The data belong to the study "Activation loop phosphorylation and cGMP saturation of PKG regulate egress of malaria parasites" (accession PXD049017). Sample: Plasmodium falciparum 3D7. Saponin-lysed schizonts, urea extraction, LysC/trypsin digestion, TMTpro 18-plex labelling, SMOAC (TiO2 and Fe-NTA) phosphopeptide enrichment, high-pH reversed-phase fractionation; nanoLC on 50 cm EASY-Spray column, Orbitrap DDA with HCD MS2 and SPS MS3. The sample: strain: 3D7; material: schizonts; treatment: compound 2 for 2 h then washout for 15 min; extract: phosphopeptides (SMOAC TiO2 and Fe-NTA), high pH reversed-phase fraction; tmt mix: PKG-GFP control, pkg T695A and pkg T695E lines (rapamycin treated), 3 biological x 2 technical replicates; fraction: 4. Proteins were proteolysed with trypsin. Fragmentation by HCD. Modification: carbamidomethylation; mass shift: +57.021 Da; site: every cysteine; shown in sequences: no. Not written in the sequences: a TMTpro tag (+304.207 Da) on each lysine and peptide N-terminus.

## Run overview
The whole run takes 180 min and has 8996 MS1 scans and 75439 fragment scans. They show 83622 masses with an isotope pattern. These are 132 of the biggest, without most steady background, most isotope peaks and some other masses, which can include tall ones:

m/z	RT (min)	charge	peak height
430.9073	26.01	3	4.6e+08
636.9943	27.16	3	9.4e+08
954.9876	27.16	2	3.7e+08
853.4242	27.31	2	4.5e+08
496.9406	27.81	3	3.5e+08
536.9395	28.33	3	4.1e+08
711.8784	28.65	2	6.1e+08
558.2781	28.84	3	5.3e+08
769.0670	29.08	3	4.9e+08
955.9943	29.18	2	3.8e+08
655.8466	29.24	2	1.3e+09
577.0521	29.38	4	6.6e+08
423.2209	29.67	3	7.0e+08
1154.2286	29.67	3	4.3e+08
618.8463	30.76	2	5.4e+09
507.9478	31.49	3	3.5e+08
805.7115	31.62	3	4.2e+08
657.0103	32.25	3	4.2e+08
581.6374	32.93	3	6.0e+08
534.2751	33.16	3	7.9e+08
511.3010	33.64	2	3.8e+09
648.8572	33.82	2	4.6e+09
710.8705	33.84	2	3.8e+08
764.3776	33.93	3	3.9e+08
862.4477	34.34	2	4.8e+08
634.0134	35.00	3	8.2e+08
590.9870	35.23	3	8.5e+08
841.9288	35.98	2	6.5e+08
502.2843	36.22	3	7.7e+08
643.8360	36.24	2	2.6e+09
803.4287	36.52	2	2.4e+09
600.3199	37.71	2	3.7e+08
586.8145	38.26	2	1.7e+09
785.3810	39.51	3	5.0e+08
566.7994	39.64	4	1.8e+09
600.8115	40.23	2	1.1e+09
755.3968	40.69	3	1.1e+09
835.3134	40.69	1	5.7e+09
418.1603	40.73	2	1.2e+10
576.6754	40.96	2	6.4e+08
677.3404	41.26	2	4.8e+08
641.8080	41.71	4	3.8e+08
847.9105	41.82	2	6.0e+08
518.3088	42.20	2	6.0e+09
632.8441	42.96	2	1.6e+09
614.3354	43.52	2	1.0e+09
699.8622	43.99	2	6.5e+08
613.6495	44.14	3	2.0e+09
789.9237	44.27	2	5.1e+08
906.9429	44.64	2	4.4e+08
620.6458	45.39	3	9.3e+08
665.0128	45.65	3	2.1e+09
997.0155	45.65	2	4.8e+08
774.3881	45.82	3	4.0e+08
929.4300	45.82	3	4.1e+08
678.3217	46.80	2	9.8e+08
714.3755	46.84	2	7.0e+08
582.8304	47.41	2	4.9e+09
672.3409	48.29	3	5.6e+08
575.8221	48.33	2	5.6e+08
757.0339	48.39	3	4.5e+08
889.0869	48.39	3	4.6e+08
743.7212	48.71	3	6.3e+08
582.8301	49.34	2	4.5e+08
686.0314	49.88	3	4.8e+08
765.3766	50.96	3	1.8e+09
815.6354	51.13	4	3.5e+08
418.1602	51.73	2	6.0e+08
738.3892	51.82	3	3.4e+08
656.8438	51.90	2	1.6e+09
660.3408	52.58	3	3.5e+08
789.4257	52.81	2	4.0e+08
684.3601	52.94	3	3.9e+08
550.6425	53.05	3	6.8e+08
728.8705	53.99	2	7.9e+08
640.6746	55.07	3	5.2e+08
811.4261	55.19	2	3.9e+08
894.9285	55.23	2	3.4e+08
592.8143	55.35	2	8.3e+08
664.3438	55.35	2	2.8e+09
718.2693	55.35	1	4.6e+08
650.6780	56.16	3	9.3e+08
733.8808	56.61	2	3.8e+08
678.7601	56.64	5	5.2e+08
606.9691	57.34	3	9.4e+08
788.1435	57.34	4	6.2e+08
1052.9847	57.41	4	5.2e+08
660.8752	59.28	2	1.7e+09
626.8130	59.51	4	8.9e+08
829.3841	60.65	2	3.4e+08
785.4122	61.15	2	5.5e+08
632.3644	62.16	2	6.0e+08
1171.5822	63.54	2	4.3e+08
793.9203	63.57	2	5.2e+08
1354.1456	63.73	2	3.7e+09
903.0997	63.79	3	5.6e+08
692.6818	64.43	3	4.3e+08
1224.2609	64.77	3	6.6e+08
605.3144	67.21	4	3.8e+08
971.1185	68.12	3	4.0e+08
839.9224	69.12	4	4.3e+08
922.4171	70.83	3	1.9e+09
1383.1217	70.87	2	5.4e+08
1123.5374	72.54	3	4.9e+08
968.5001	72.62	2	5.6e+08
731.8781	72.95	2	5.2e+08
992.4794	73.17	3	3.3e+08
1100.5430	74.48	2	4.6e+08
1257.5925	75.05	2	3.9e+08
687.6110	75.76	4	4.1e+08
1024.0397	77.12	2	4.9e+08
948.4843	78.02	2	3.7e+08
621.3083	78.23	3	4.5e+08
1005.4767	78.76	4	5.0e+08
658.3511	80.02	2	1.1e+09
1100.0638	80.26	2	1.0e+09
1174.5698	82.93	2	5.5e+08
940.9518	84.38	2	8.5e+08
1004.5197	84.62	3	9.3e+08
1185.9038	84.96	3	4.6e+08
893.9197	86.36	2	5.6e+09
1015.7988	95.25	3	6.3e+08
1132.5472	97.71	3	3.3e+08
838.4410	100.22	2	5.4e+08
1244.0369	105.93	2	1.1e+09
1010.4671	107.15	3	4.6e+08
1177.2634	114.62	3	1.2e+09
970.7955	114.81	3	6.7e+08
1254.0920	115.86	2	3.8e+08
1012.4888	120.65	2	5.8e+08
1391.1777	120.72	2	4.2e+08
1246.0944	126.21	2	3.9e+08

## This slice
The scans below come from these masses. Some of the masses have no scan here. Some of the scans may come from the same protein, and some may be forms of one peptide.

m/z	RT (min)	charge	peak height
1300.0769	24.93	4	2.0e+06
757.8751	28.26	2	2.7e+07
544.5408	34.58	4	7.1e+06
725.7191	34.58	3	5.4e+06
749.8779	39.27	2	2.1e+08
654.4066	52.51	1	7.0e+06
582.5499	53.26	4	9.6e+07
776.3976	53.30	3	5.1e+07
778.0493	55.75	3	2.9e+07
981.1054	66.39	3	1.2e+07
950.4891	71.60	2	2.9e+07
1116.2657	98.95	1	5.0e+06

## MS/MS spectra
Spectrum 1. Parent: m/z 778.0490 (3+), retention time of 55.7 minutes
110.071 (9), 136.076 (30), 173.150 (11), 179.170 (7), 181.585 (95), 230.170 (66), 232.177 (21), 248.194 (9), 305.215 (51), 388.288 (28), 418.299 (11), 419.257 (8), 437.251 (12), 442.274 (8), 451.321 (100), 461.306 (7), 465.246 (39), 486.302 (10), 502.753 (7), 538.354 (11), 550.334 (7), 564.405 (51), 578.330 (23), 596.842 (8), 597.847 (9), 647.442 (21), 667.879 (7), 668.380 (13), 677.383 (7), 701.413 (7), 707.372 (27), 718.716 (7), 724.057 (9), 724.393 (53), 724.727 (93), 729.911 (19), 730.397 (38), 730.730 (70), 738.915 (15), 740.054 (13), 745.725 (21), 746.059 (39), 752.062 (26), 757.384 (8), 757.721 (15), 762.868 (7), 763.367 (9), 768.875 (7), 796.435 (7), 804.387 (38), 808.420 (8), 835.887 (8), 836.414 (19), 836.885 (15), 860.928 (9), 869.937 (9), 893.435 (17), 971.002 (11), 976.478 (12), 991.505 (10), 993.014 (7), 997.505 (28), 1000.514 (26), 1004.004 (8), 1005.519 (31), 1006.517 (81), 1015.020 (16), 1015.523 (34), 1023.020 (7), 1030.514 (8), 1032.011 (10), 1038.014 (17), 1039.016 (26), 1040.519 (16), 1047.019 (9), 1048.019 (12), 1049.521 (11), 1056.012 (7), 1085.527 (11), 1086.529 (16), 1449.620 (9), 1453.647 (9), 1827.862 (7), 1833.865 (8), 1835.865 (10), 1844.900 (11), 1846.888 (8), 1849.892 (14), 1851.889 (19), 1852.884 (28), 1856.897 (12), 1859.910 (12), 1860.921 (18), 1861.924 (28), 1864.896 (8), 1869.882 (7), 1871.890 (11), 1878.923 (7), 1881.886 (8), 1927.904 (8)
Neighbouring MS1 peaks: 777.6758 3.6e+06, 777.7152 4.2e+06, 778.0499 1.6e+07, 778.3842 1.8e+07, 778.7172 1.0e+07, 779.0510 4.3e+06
Annotated peaks: 451.321 [y1], 564.405 [y2], 465.246 [b1], 578.330 [b2], 707.372 [b3], 836.414 [b4], 893.435 [b5], 647.442 [y3-H3PO4], 597.847 [y7-H3PO4²⁺], 804.387 [y10-H2O²⁺], 1849.892 [y12-H2O], 976.478 [b6-CH4SO], 835.887 [b11-H3PO4²⁺], 437.251 [a1], 550.334 [a2], 808.420 [a4], 136.076 [Imm-Y], 305.215 [whole tag]
Likeliest peptide: CLEEGM(ox)YRNNT(ph)IK, 98%
Source protein: Major facilitator superfamily-related transporter, putative (PF3D7_0614300, C6KSY4)

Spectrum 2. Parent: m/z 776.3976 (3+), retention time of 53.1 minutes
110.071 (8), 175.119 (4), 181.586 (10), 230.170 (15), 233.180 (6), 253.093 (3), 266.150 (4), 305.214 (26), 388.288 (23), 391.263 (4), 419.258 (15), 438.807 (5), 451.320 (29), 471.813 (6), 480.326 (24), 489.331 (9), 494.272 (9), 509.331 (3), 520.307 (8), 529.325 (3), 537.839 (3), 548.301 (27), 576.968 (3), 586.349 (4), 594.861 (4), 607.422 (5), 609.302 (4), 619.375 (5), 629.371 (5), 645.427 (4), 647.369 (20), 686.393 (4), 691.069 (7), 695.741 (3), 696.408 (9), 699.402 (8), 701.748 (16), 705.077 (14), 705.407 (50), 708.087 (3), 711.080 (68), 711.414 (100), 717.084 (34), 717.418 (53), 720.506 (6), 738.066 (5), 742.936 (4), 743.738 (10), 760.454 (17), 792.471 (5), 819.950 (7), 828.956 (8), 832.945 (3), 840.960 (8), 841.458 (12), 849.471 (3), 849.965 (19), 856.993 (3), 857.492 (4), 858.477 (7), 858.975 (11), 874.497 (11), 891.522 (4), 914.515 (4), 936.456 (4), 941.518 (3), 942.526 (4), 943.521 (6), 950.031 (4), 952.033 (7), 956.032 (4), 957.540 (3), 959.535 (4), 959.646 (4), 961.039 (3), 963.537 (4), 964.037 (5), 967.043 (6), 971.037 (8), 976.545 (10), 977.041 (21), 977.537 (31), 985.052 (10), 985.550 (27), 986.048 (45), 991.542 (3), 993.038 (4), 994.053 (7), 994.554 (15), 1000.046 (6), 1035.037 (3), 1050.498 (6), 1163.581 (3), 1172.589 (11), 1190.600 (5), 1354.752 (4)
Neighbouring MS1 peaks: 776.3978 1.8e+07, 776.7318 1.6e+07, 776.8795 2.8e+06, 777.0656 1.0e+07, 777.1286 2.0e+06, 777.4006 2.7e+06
Annotated peaks: 451.320 [y1], 607.422 [y2], 720.506 [y3], 438.807 [y4²⁺], 419.258 [b1], 548.301 [b2], 647.369 [b3], 760.454 [b4], 874.497 [b5], 959.646 [y5-H3PO4], 480.326 [y5-H3PO4²⁺], 537.839 [y6-H3PO4²⁺], 594.861 [y7-H3PO4²⁺], 841.458 [y11-H3PO4²⁺], 943.521 [b6-H3PO4], 1172.589 [b8-H3PO4], 391.263 [a1], 520.307 [a2], 619.375 [a3], 743.738 [p-H3PO4³⁺], 305.214 [whole tag]
Likeliest peptide: NEVINS(ph)NDT(ph)RLRK, 99%
Source protein: Major facilitator superfamily-related transporter, putative (PF3D7_0614300, C6KSY4)

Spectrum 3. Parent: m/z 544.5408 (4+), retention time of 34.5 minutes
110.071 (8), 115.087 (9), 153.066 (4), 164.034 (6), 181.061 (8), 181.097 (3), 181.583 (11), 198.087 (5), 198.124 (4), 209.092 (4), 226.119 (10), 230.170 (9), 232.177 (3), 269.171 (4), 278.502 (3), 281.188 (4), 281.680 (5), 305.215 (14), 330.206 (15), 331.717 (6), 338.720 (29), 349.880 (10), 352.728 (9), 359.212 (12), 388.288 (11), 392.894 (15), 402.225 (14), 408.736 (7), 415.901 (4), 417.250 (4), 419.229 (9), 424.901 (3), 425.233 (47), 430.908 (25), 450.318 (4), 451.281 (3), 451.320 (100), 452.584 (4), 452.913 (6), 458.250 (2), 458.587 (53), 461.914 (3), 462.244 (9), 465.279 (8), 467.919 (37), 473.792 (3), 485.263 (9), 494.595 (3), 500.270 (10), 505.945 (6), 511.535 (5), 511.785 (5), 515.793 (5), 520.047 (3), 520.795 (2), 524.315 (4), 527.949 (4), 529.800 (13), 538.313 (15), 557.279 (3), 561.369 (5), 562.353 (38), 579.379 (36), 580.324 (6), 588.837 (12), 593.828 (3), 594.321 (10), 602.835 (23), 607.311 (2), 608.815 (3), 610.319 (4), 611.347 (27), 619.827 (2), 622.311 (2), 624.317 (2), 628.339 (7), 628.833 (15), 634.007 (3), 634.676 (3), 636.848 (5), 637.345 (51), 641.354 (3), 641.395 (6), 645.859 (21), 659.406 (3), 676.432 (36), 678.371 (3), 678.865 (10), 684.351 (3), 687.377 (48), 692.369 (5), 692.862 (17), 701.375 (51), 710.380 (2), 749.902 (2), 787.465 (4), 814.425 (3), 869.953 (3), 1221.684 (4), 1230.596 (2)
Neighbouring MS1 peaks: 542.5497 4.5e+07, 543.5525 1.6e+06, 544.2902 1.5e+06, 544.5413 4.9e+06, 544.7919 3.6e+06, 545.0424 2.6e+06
Annotated peaks: 451.320 [y1], 579.379 [y2], 676.432 [y3], 338.720 [y3²⁺], 352.728 [b3²⁺], 417.250 [b4²⁺], 278.502 [b4³⁺], 473.792 [b5²⁺], 538.313 [b6²⁺], 359.212 [b6³⁺], 602.835 [b7²⁺], 402.225 [b7³⁺], 561.369 [y2-H2O], 562.353 [y2-NH3], 281.680 [y2-NH3²⁺], 659.406 [y3-NH3], 330.206 [y3-NH3²⁺], 787.465 [y4-NH3], 408.736 [b4-NH3²⁺], 465.279 [b5-NH3²⁺], 529.800 [b6-NH3²⁺], 593.828 [b7-H2O²⁺], 594.321 [b7-NH3²⁺], 637.345 [b8-H3PO4²⁺], 701.375 [b9-H3PO4²⁺], 749.902 [b10-H3PO4²⁺], 520.047 [p-H3PO4⁴⁺], 198.124 [internal QP-CO], 226.119 [internal QP], 305.215 [whole tag]
Likeliest peptide: SRRELEES(ph)QPQK, 99%
Source protein: Major facilitator superfamily-related transporter, putative (PF3D7_0614300, C6KSY4)

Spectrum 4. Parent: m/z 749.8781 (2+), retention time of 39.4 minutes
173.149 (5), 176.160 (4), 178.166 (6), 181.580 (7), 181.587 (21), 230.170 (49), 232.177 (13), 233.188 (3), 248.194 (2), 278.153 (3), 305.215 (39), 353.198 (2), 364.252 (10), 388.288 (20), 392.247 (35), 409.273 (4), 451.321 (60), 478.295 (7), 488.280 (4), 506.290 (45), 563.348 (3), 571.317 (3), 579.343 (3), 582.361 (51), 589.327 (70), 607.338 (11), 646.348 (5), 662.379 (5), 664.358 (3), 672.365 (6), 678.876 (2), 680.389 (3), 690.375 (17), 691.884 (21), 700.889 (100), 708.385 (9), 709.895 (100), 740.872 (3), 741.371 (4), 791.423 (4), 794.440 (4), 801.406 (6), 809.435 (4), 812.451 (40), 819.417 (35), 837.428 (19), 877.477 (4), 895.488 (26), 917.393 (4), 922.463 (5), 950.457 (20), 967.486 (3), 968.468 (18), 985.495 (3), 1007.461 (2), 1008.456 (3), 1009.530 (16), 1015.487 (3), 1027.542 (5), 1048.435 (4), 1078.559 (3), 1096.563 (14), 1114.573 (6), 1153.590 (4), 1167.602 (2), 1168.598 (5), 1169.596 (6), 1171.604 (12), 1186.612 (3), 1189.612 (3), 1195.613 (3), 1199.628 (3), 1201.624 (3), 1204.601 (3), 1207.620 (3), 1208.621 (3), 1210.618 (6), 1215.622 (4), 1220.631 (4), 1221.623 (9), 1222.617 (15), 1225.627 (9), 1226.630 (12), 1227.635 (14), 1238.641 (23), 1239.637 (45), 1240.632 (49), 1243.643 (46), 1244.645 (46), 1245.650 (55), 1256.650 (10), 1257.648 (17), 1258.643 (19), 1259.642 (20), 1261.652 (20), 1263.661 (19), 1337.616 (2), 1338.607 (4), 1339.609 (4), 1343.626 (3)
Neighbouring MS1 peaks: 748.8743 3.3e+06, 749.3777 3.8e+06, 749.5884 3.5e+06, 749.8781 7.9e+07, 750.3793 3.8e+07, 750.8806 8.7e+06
Annotated peaks: 451.321 [y1], 582.361 [y2], 392.247 [b1], 506.290 [b2], 607.338 [b3], 917.393 [b5], 1048.435 [b6], 794.440 [y4-H3PO4], 895.488 [y5-H3PO4], 1009.530 [y6-H3PO4], 488.280 [b2-H2O], 589.327 [b3-H2O], 690.375 [b4-H3PO4], 819.417 [b5-H3PO4], 950.457 [b6-H3PO4], 364.252 [a1], 478.295 [a2], 579.343 [a3], 700.889 [p-H3PO4²⁺], 740.872 [p-H2O²⁺], 741.371 [p-NH3²⁺], 305.215 [whole tag]
Likeliest peptide: SNTT(ph)EMK, 80%; else SNT(ph)TEMK, 15%
The doubt is over which residue is modified.
Source protein: Major facilitator superfamily-related transporter, putative (PF3D7_0614300, C6KSY4)

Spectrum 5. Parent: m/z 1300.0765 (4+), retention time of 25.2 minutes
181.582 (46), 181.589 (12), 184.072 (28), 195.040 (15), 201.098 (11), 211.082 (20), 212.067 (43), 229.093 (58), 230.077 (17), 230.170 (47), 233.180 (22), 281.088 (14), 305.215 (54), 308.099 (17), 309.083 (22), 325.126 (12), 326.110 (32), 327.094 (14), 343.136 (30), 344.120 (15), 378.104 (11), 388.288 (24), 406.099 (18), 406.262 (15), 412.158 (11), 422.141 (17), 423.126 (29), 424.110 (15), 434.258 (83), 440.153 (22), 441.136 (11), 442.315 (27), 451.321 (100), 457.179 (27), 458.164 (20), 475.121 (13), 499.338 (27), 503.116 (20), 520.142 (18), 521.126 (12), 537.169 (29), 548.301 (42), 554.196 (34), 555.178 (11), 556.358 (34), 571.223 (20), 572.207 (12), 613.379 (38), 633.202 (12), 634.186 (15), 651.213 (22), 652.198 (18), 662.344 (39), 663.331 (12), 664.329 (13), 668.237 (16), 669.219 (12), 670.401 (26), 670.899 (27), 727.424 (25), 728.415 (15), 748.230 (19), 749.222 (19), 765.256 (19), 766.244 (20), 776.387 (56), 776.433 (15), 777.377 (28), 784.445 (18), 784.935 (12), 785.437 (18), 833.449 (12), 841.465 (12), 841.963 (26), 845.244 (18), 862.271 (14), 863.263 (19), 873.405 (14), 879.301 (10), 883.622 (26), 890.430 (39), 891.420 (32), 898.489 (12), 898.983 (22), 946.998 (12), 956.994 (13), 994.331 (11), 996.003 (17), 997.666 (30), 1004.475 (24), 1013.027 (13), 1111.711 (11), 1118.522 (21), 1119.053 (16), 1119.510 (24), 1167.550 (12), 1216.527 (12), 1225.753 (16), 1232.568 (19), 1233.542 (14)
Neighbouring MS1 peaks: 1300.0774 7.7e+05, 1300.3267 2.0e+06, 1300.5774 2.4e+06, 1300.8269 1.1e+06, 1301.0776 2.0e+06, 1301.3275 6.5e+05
Annotated peaks: 451.321 [y1], 883.622 [y2], 442.315 [y2²⁺], 997.666 [y3], 499.338 [y3²⁺], 1111.711 [y4], 556.358 [y4²⁺], 1225.753 [y5], 613.379 [y5²⁺], 670.401 [y6²⁺], 305.215 [whole tag], 670.899 [y6²⁺ isotope]
Likeliest peptide: Y(ph)NNNNNDNNNNNDNNNNNDNNNNNDNNNNINNNNKK, 60%; else something unlisted, 40%
Source protein: a variant or close relative of Rhoptry protein RHOP148 (PF3D7_1366400, A0A5K1K9G4), if the peptide is right

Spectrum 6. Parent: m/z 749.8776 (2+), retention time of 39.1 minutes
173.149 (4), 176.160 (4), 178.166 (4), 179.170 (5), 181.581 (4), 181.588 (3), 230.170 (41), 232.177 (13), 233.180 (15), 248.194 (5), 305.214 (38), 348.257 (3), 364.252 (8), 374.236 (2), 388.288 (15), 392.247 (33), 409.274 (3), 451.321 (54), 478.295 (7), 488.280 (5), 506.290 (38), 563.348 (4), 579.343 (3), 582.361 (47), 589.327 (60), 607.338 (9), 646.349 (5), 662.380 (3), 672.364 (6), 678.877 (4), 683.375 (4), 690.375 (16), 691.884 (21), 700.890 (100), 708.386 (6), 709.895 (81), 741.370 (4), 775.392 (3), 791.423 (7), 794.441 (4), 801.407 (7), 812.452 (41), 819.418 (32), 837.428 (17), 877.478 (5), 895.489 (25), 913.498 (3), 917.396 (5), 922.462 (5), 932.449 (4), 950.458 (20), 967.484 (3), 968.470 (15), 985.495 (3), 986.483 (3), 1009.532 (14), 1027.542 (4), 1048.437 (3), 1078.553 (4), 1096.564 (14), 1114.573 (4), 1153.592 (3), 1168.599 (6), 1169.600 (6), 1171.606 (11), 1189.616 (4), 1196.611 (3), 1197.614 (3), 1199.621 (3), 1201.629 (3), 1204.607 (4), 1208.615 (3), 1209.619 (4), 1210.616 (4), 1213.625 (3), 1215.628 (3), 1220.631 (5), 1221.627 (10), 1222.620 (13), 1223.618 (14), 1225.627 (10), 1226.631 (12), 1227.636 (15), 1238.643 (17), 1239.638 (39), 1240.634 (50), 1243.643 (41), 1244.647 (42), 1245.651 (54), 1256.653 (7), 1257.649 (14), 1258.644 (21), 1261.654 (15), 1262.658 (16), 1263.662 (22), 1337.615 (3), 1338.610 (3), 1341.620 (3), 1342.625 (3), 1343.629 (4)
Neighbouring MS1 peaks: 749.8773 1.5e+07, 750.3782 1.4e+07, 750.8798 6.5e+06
Annotated peaks: 451.321 [y1], 582.361 [y2], 392.247 [b1], 506.290 [b2], 607.338 [b3], 917.396 [b5], 1048.437 [b6], 794.441 [y4-H3PO4], 895.489 [y5-H3PO4], 1009.532 [y6-H3PO4], 488.280 [b2-H2O], 589.327 [b3-H2O], 690.375 [b4-H3PO4], 819.418 [b5-H3PO4], 950.458 [b6-H3PO4], 364.252 [a1], 478.295 [a2], 579.343 [a3], 700.890 [p-H3PO4²⁺], 741.370 [p-NH3²⁺], 305.214 [whole tag]
Likeliest peptide: SNTT(ph)EMK, 80%; else SNT(ph)TEMK, 20%
The doubt is over which residue is modified.
Source protein: Major facilitator superfamily-related transporter, putative (PF3D7_0614300, C6KSY4)

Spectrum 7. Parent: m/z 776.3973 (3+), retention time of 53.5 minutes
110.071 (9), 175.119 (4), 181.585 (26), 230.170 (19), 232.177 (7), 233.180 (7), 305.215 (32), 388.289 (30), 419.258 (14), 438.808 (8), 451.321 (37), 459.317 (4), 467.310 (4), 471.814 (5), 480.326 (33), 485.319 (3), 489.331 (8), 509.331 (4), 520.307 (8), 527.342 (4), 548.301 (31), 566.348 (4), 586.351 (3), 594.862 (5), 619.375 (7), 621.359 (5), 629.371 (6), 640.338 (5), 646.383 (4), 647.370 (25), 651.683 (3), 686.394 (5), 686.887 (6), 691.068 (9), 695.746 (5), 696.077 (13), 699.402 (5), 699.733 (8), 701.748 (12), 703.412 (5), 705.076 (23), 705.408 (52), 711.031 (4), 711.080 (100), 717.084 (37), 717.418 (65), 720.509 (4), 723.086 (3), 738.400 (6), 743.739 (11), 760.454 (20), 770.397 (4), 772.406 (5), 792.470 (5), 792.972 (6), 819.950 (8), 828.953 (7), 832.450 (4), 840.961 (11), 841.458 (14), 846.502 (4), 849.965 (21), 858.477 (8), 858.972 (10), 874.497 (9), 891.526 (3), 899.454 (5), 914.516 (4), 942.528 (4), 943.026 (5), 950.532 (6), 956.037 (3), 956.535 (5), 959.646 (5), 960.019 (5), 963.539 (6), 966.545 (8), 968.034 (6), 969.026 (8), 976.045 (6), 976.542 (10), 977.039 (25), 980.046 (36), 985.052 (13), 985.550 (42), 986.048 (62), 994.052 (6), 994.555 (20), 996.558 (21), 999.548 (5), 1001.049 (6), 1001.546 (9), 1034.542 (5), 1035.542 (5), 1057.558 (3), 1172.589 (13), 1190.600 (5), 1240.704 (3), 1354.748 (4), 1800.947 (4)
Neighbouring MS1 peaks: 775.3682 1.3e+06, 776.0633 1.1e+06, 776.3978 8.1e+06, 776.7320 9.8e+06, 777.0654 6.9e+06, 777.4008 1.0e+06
The same precursor as scan 2 and at about the same time. The peaks in common include that scan's b1, b2, b3, b4, b5, y1, y3 and y4²⁺.
Annotated peaks: 451.321 [y1], 720.509 [y3], 438.808 [y4²⁺], 419.258 [b1], 548.301 [b2], 647.370 [b3], 760.454 [b4], 874.497 [b5], 959.646 [y5-H3PO4], 480.326 [y5-H3PO4²⁺], 594.862 [y7-H3PO4²⁺], 841.458 [y11-H3PO4²⁺], 1057.558 [b7-H3PO4], 1172.589 [b8-H3PO4], 520.307 [a2], 619.375 [a3], 846.502 [a5], 743.739 [p-H3PO4³⁺], 770.397 [p-H2O³⁺], 305.215 [whole tag]
Likeliest peptide: NEVINS(ph)NDT(ph)RLRK, 99%
Source protein: Major facilitator superfamily-related transporter, putative (PF3D7_0614300, C6KSY4)

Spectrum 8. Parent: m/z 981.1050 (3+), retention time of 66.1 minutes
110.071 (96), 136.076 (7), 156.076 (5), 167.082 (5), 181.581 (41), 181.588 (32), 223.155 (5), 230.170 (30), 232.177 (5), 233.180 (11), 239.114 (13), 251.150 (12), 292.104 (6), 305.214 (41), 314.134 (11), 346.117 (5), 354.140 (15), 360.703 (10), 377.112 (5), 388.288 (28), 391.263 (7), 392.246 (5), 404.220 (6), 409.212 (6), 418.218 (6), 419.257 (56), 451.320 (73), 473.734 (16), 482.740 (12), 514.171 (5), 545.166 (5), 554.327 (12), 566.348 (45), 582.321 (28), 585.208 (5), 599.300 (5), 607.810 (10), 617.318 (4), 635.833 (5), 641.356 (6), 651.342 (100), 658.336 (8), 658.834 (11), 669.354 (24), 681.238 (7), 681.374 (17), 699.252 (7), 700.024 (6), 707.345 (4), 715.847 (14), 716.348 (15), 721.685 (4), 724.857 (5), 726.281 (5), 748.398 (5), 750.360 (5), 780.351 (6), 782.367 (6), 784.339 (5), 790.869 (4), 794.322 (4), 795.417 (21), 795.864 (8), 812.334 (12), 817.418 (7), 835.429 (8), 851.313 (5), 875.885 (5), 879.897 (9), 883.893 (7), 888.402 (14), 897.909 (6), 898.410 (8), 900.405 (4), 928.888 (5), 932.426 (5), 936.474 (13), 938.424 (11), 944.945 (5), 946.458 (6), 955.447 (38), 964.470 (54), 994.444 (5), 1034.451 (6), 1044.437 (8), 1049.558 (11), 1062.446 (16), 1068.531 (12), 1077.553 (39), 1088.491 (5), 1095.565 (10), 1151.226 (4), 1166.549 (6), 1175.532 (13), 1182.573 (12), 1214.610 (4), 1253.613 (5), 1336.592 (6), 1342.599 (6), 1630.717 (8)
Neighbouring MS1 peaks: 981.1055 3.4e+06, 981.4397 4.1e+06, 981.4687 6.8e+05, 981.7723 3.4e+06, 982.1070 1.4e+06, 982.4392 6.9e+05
Annotated peaks: 451.320 [y1], 566.348 [y2], 681.374 [y3], 795.417 [y4], 955.447 [y5], 1068.531 [y6], 1182.573 [y7], 1253.613 [y8], 883.893 [y12²⁺], 419.257 [b1], 582.321 [b2], 1062.446 [b6], 1175.532 [b7], 938.424 [y5-NH3], 1088.491 [y16-NH3²⁺], 651.342 [b3-H3PO4], 748.398 [b4-H3PO4], 835.429 [b5-H3PO4], 964.470 [b6-H3PO4], 1044.437 [b6-H2O], 1077.553 [b7-H3PO4], 1214.610 [b8-H3PO4], 607.810 [b8-H3PO4²⁺], 658.336 [b9-H3PO4²⁺], 715.847 [b10-H3PO4²⁺], 795.864 [b11-H3PO4²⁺], 888.402 [b13-H3PO4²⁺], 944.945 [b14-H3PO4²⁺], 391.263 [a1], 554.327 [a2], 1034.451 [a6], 223.155 [internal IH-CO], 239.114 [internal HT], 251.150 [internal IH], 314.134 [internal PSE], 346.117 [internal CAN], 354.140 [internal HTD], 377.112 [internal TDC], 514.171 [internal HTDC], 110.071 [Imm-H], 136.076 [Imm-Y], 305.214 [whole tag], 658.834 [b9-H3PO4²⁺ isotope], 716.348 [b10-H3PO4²⁺ isotope]
Likeliest peptide: NYS(ph)PSEIHTDCANICNDDK, 50%; else NYSPS(ph)EIHTDCANICNDDK, 25%; else NYSPS(ph)ELHTDCANICNDDK, 20%
Source protein: Rhoptry protein RHOP148 (PF3D7_1366400, A0A5K1K9G4)

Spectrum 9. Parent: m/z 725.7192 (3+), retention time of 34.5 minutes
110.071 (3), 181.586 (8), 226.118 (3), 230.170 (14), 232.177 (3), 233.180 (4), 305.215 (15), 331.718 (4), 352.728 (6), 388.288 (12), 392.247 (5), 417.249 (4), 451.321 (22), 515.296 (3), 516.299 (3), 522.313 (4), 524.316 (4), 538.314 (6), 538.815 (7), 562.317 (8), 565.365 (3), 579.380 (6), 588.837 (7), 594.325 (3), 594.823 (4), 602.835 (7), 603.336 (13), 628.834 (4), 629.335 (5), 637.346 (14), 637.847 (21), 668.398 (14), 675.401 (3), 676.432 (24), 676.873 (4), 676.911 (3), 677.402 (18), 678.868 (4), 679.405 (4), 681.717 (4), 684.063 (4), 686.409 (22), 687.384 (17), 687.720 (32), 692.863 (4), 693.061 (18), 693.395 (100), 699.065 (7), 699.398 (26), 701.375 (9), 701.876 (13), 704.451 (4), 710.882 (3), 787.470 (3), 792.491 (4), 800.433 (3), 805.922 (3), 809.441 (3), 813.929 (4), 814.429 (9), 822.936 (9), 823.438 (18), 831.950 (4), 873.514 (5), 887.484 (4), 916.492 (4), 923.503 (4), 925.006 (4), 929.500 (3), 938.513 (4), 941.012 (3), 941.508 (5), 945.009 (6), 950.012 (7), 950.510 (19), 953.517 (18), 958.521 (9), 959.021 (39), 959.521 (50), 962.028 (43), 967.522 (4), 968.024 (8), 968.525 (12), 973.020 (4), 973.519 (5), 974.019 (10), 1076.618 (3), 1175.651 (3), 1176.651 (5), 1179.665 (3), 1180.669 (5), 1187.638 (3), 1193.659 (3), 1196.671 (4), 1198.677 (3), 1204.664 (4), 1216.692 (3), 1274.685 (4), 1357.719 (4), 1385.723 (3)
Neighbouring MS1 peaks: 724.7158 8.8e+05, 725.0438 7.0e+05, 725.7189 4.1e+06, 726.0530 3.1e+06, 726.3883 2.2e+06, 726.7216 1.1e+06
Same neutral mass as scan 3, in a different charge state and at about the same time. The peaks in common include scan 3's b3²⁺, b4²⁺, b6²⁺, b7²⁺, y1, y2 and y3.
Annotated peaks: 451.321 [y1], 579.380 [y2], 676.432 [y3], 392.247 [b1], 704.451 [b3], 352.728 [b3²⁺], 417.249 [b4²⁺], 538.314 [b6²⁺], 1204.664 [b7], 602.835 [b7²⁺], 787.470 [y4-NH3], 873.514 [y5-H3PO4], 1187.638 [b7-NH3], 594.325 [b7-NH3²⁺], 637.346 [b8-H3PO4²⁺], 701.375 [b9-H3PO4²⁺], 813.929 [b11-H3PO4²⁺], 693.061 [p-H3PO4³⁺], 305.215 [whole tag], 538.815 [b6²⁺ isotope], 594.823 [b7-NH3²⁺ isotope], 637.847 [b8-H3PO4²⁺ isotope], 701.876 [b9-H3PO4²⁺ isotope]
Likeliest peptide: SRRELEES(ph)QPQK, 99%
Source protein: Major facilitator superfamily-related transporter, putative (PF3D7_0614300, C6KSY4)

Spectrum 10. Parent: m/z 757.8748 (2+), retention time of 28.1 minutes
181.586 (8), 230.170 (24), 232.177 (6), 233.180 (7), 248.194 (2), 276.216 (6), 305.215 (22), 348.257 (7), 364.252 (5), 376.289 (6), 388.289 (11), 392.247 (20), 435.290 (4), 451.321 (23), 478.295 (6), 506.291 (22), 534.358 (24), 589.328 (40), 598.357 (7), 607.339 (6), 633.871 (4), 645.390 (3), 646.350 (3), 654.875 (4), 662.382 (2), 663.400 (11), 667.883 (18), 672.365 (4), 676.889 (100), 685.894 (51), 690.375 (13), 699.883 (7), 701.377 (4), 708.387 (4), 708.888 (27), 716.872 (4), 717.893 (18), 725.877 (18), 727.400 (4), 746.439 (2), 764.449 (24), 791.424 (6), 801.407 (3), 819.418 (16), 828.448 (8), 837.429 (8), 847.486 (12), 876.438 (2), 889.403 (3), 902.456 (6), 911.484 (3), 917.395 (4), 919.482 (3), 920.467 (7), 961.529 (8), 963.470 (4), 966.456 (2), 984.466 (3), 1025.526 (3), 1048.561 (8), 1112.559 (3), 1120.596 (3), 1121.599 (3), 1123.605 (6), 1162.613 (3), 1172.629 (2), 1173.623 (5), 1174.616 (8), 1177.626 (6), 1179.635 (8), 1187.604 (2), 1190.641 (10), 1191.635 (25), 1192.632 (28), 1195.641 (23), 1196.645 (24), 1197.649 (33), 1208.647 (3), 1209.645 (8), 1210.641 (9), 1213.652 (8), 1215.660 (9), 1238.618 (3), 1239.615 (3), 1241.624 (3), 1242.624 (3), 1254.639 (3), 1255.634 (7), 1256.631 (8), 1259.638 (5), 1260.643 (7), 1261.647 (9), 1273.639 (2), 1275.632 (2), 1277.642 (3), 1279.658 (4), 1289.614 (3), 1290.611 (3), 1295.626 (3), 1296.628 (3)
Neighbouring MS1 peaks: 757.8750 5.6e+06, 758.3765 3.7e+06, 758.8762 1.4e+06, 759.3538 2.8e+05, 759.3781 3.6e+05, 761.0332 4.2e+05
Annotated peaks: 451.321 [y1], 598.357 [y2], 727.400 [y3], 828.448 [y4], 392.247 [b1], 506.291 [b2], 917.395 [b5], 534.358 [y2-CH4SO], 663.400 [y3-CH4SO], 764.449 [y4-CH4SO], 911.484 [y5-H3PO4], 1025.526 [y6-H3PO4], 589.328 [b3-H3PO4], 690.375 [b4-H3PO4], 819.418 [b5-H3PO4], 966.456 [b6-H3PO4], 364.252 [a1], 478.295 [a2], 889.403 [a5], 708.888 [p-H3PO4²⁺], 725.877 [p-CH4SO²⁺], 305.215 [whole tag]
Likeliest peptide: SNT(ph)TEM(ox)K, 80%; else SNTT(ph)EM(ox)K, 20%
The doubt is over which residue is modified.
Source protein: Major facilitator superfamily-related transporter, putative (PF3D7_0614300, C6KSY4)

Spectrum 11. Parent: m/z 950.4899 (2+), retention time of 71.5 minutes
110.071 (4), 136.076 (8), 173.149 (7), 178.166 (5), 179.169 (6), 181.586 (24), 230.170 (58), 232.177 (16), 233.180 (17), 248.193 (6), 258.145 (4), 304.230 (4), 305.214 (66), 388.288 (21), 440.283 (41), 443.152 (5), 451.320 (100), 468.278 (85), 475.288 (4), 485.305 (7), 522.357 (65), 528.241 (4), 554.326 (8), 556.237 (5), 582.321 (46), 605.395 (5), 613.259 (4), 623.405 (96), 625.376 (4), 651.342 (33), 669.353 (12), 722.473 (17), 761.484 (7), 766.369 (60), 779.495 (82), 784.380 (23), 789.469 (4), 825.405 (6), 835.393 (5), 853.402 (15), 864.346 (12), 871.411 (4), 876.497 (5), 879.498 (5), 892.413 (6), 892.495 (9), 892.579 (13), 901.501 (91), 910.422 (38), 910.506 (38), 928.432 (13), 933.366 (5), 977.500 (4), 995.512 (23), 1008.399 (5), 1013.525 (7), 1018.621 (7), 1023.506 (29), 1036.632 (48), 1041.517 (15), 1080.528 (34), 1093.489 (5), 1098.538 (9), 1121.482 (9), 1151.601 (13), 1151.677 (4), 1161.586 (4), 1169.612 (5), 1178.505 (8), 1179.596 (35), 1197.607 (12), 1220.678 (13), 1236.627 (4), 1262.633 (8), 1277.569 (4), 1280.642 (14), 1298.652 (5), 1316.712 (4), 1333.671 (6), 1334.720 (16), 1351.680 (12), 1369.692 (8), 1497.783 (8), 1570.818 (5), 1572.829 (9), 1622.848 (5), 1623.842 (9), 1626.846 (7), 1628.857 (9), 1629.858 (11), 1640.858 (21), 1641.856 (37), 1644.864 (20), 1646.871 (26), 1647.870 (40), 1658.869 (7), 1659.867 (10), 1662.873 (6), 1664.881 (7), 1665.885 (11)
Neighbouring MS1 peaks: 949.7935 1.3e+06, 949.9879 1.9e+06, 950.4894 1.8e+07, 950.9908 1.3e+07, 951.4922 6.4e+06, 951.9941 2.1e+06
Annotated peaks: 451.320 [y1], 522.357 [y2], 623.405 [y3], 722.473 [y4], 779.495 [y5], 892.579 [y6], 1036.632 [y8], 468.278 [b1], 582.321 [b2], 864.346 [b4], 1008.399 [b6], 1121.482 [b7], 1178.505 [b8], 1277.569 [b9], 605.395 [y3-H2O], 761.484 [y5-H2O], 1018.621 [y8-H2O], 1220.678 [y10-H3PO4], 1334.720 [y11-H3PO4], 651.342 [b3-H3PO4], 766.369 [b4-H3PO4], 853.402 [b5-H3PO4], 933.366 [b5-H2O], 910.422 [b6-H3PO4], 1023.506 [b7-H3PO4], 1080.528 [b8-H3PO4], 1179.596 [b9-H3PO4], 1280.642 [b10-H3PO4], 1351.680 [b11-H3PO4], 440.283 [a1], 554.326 [a2], 1093.489 [a7], 901.501 [p-H3PO4²⁺], 258.145 [internal SGI], 136.076 [Imm-Y], 305.214 [whole tag]
Likeliest peptide: YNS(ph)DSGIGVTAK, 85%; else YNSDS(ph)GIGVTAK, 15%
The doubt is over which residue is modified.
Source protein: Rhoptry protein RHOP148 (PF3D7_1366400, A0A5K1K9G4)

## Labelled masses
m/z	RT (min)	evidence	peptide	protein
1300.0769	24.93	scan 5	Y(ph)NNNNNDNNNNNDNNNNNDNNNNNDNNNNINNNNKK (uncertain)	a variant or close relative of Rhoptry protein RHOP148 (A0A5K1K9G4), if the peptide is right
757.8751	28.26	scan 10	SNT(ph)TEM(ox)K (site uncertain)	Major facilitator superfamily-related transporter, putative (C6KSY4)
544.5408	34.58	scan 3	SRRELEES(ph)QPQK	Major facilitator superfamily-related transporter, putative (C6KSY4)
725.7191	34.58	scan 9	SRRELEES(ph)QPQK	Major facilitator superfamily-related transporter, putative (C6KSY4)
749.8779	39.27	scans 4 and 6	SNTT(ph)EMK (site uncertain)	Major facilitator superfamily-related transporter, putative (C6KSY4)
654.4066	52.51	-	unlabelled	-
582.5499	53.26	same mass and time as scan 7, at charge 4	NEVINS(ph)NDT(ph)RLRK	Major facilitator superfamily-related transporter, putative (C6KSY4)
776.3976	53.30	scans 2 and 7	NEVINS(ph)NDT(ph)RLRK	Major facilitator superfamily-related transporter, putative (C6KSY4)
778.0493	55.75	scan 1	CLEEGM(ox)YRNNT(ph)IK	Major facilitator superfamily-related transporter, putative (C6KSY4)
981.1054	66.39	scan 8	NYS(ph)PSEIHTDCANICNDDK (site uncertain)	Rhoptry protein RHOP148 (A0A5K1K9G4)
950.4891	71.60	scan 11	YNS(ph)DSGIGVTAK (site uncertain)	Rhoptry protein RHOP148 (A0A5K1K9G4)
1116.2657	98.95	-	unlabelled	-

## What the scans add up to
- Scans 1, 2, 3, 4, 6, 7, 9 and 10: 4 peptides of Major facilitator superfamily-related transporter, putative (PF3D7_0614300, C6KSY4). These scans cover residues 7-19, 32-38 and 278-302 of its 853 residues.
- Scans 8 and 11: 2 peptides of Rhoptry protein RHOP148 (PF3D7_1366400, A0A5K1K9G4). These scans cover residues 104-122 and 217-228 of its 1262 residues. Scan 5 may belong here too.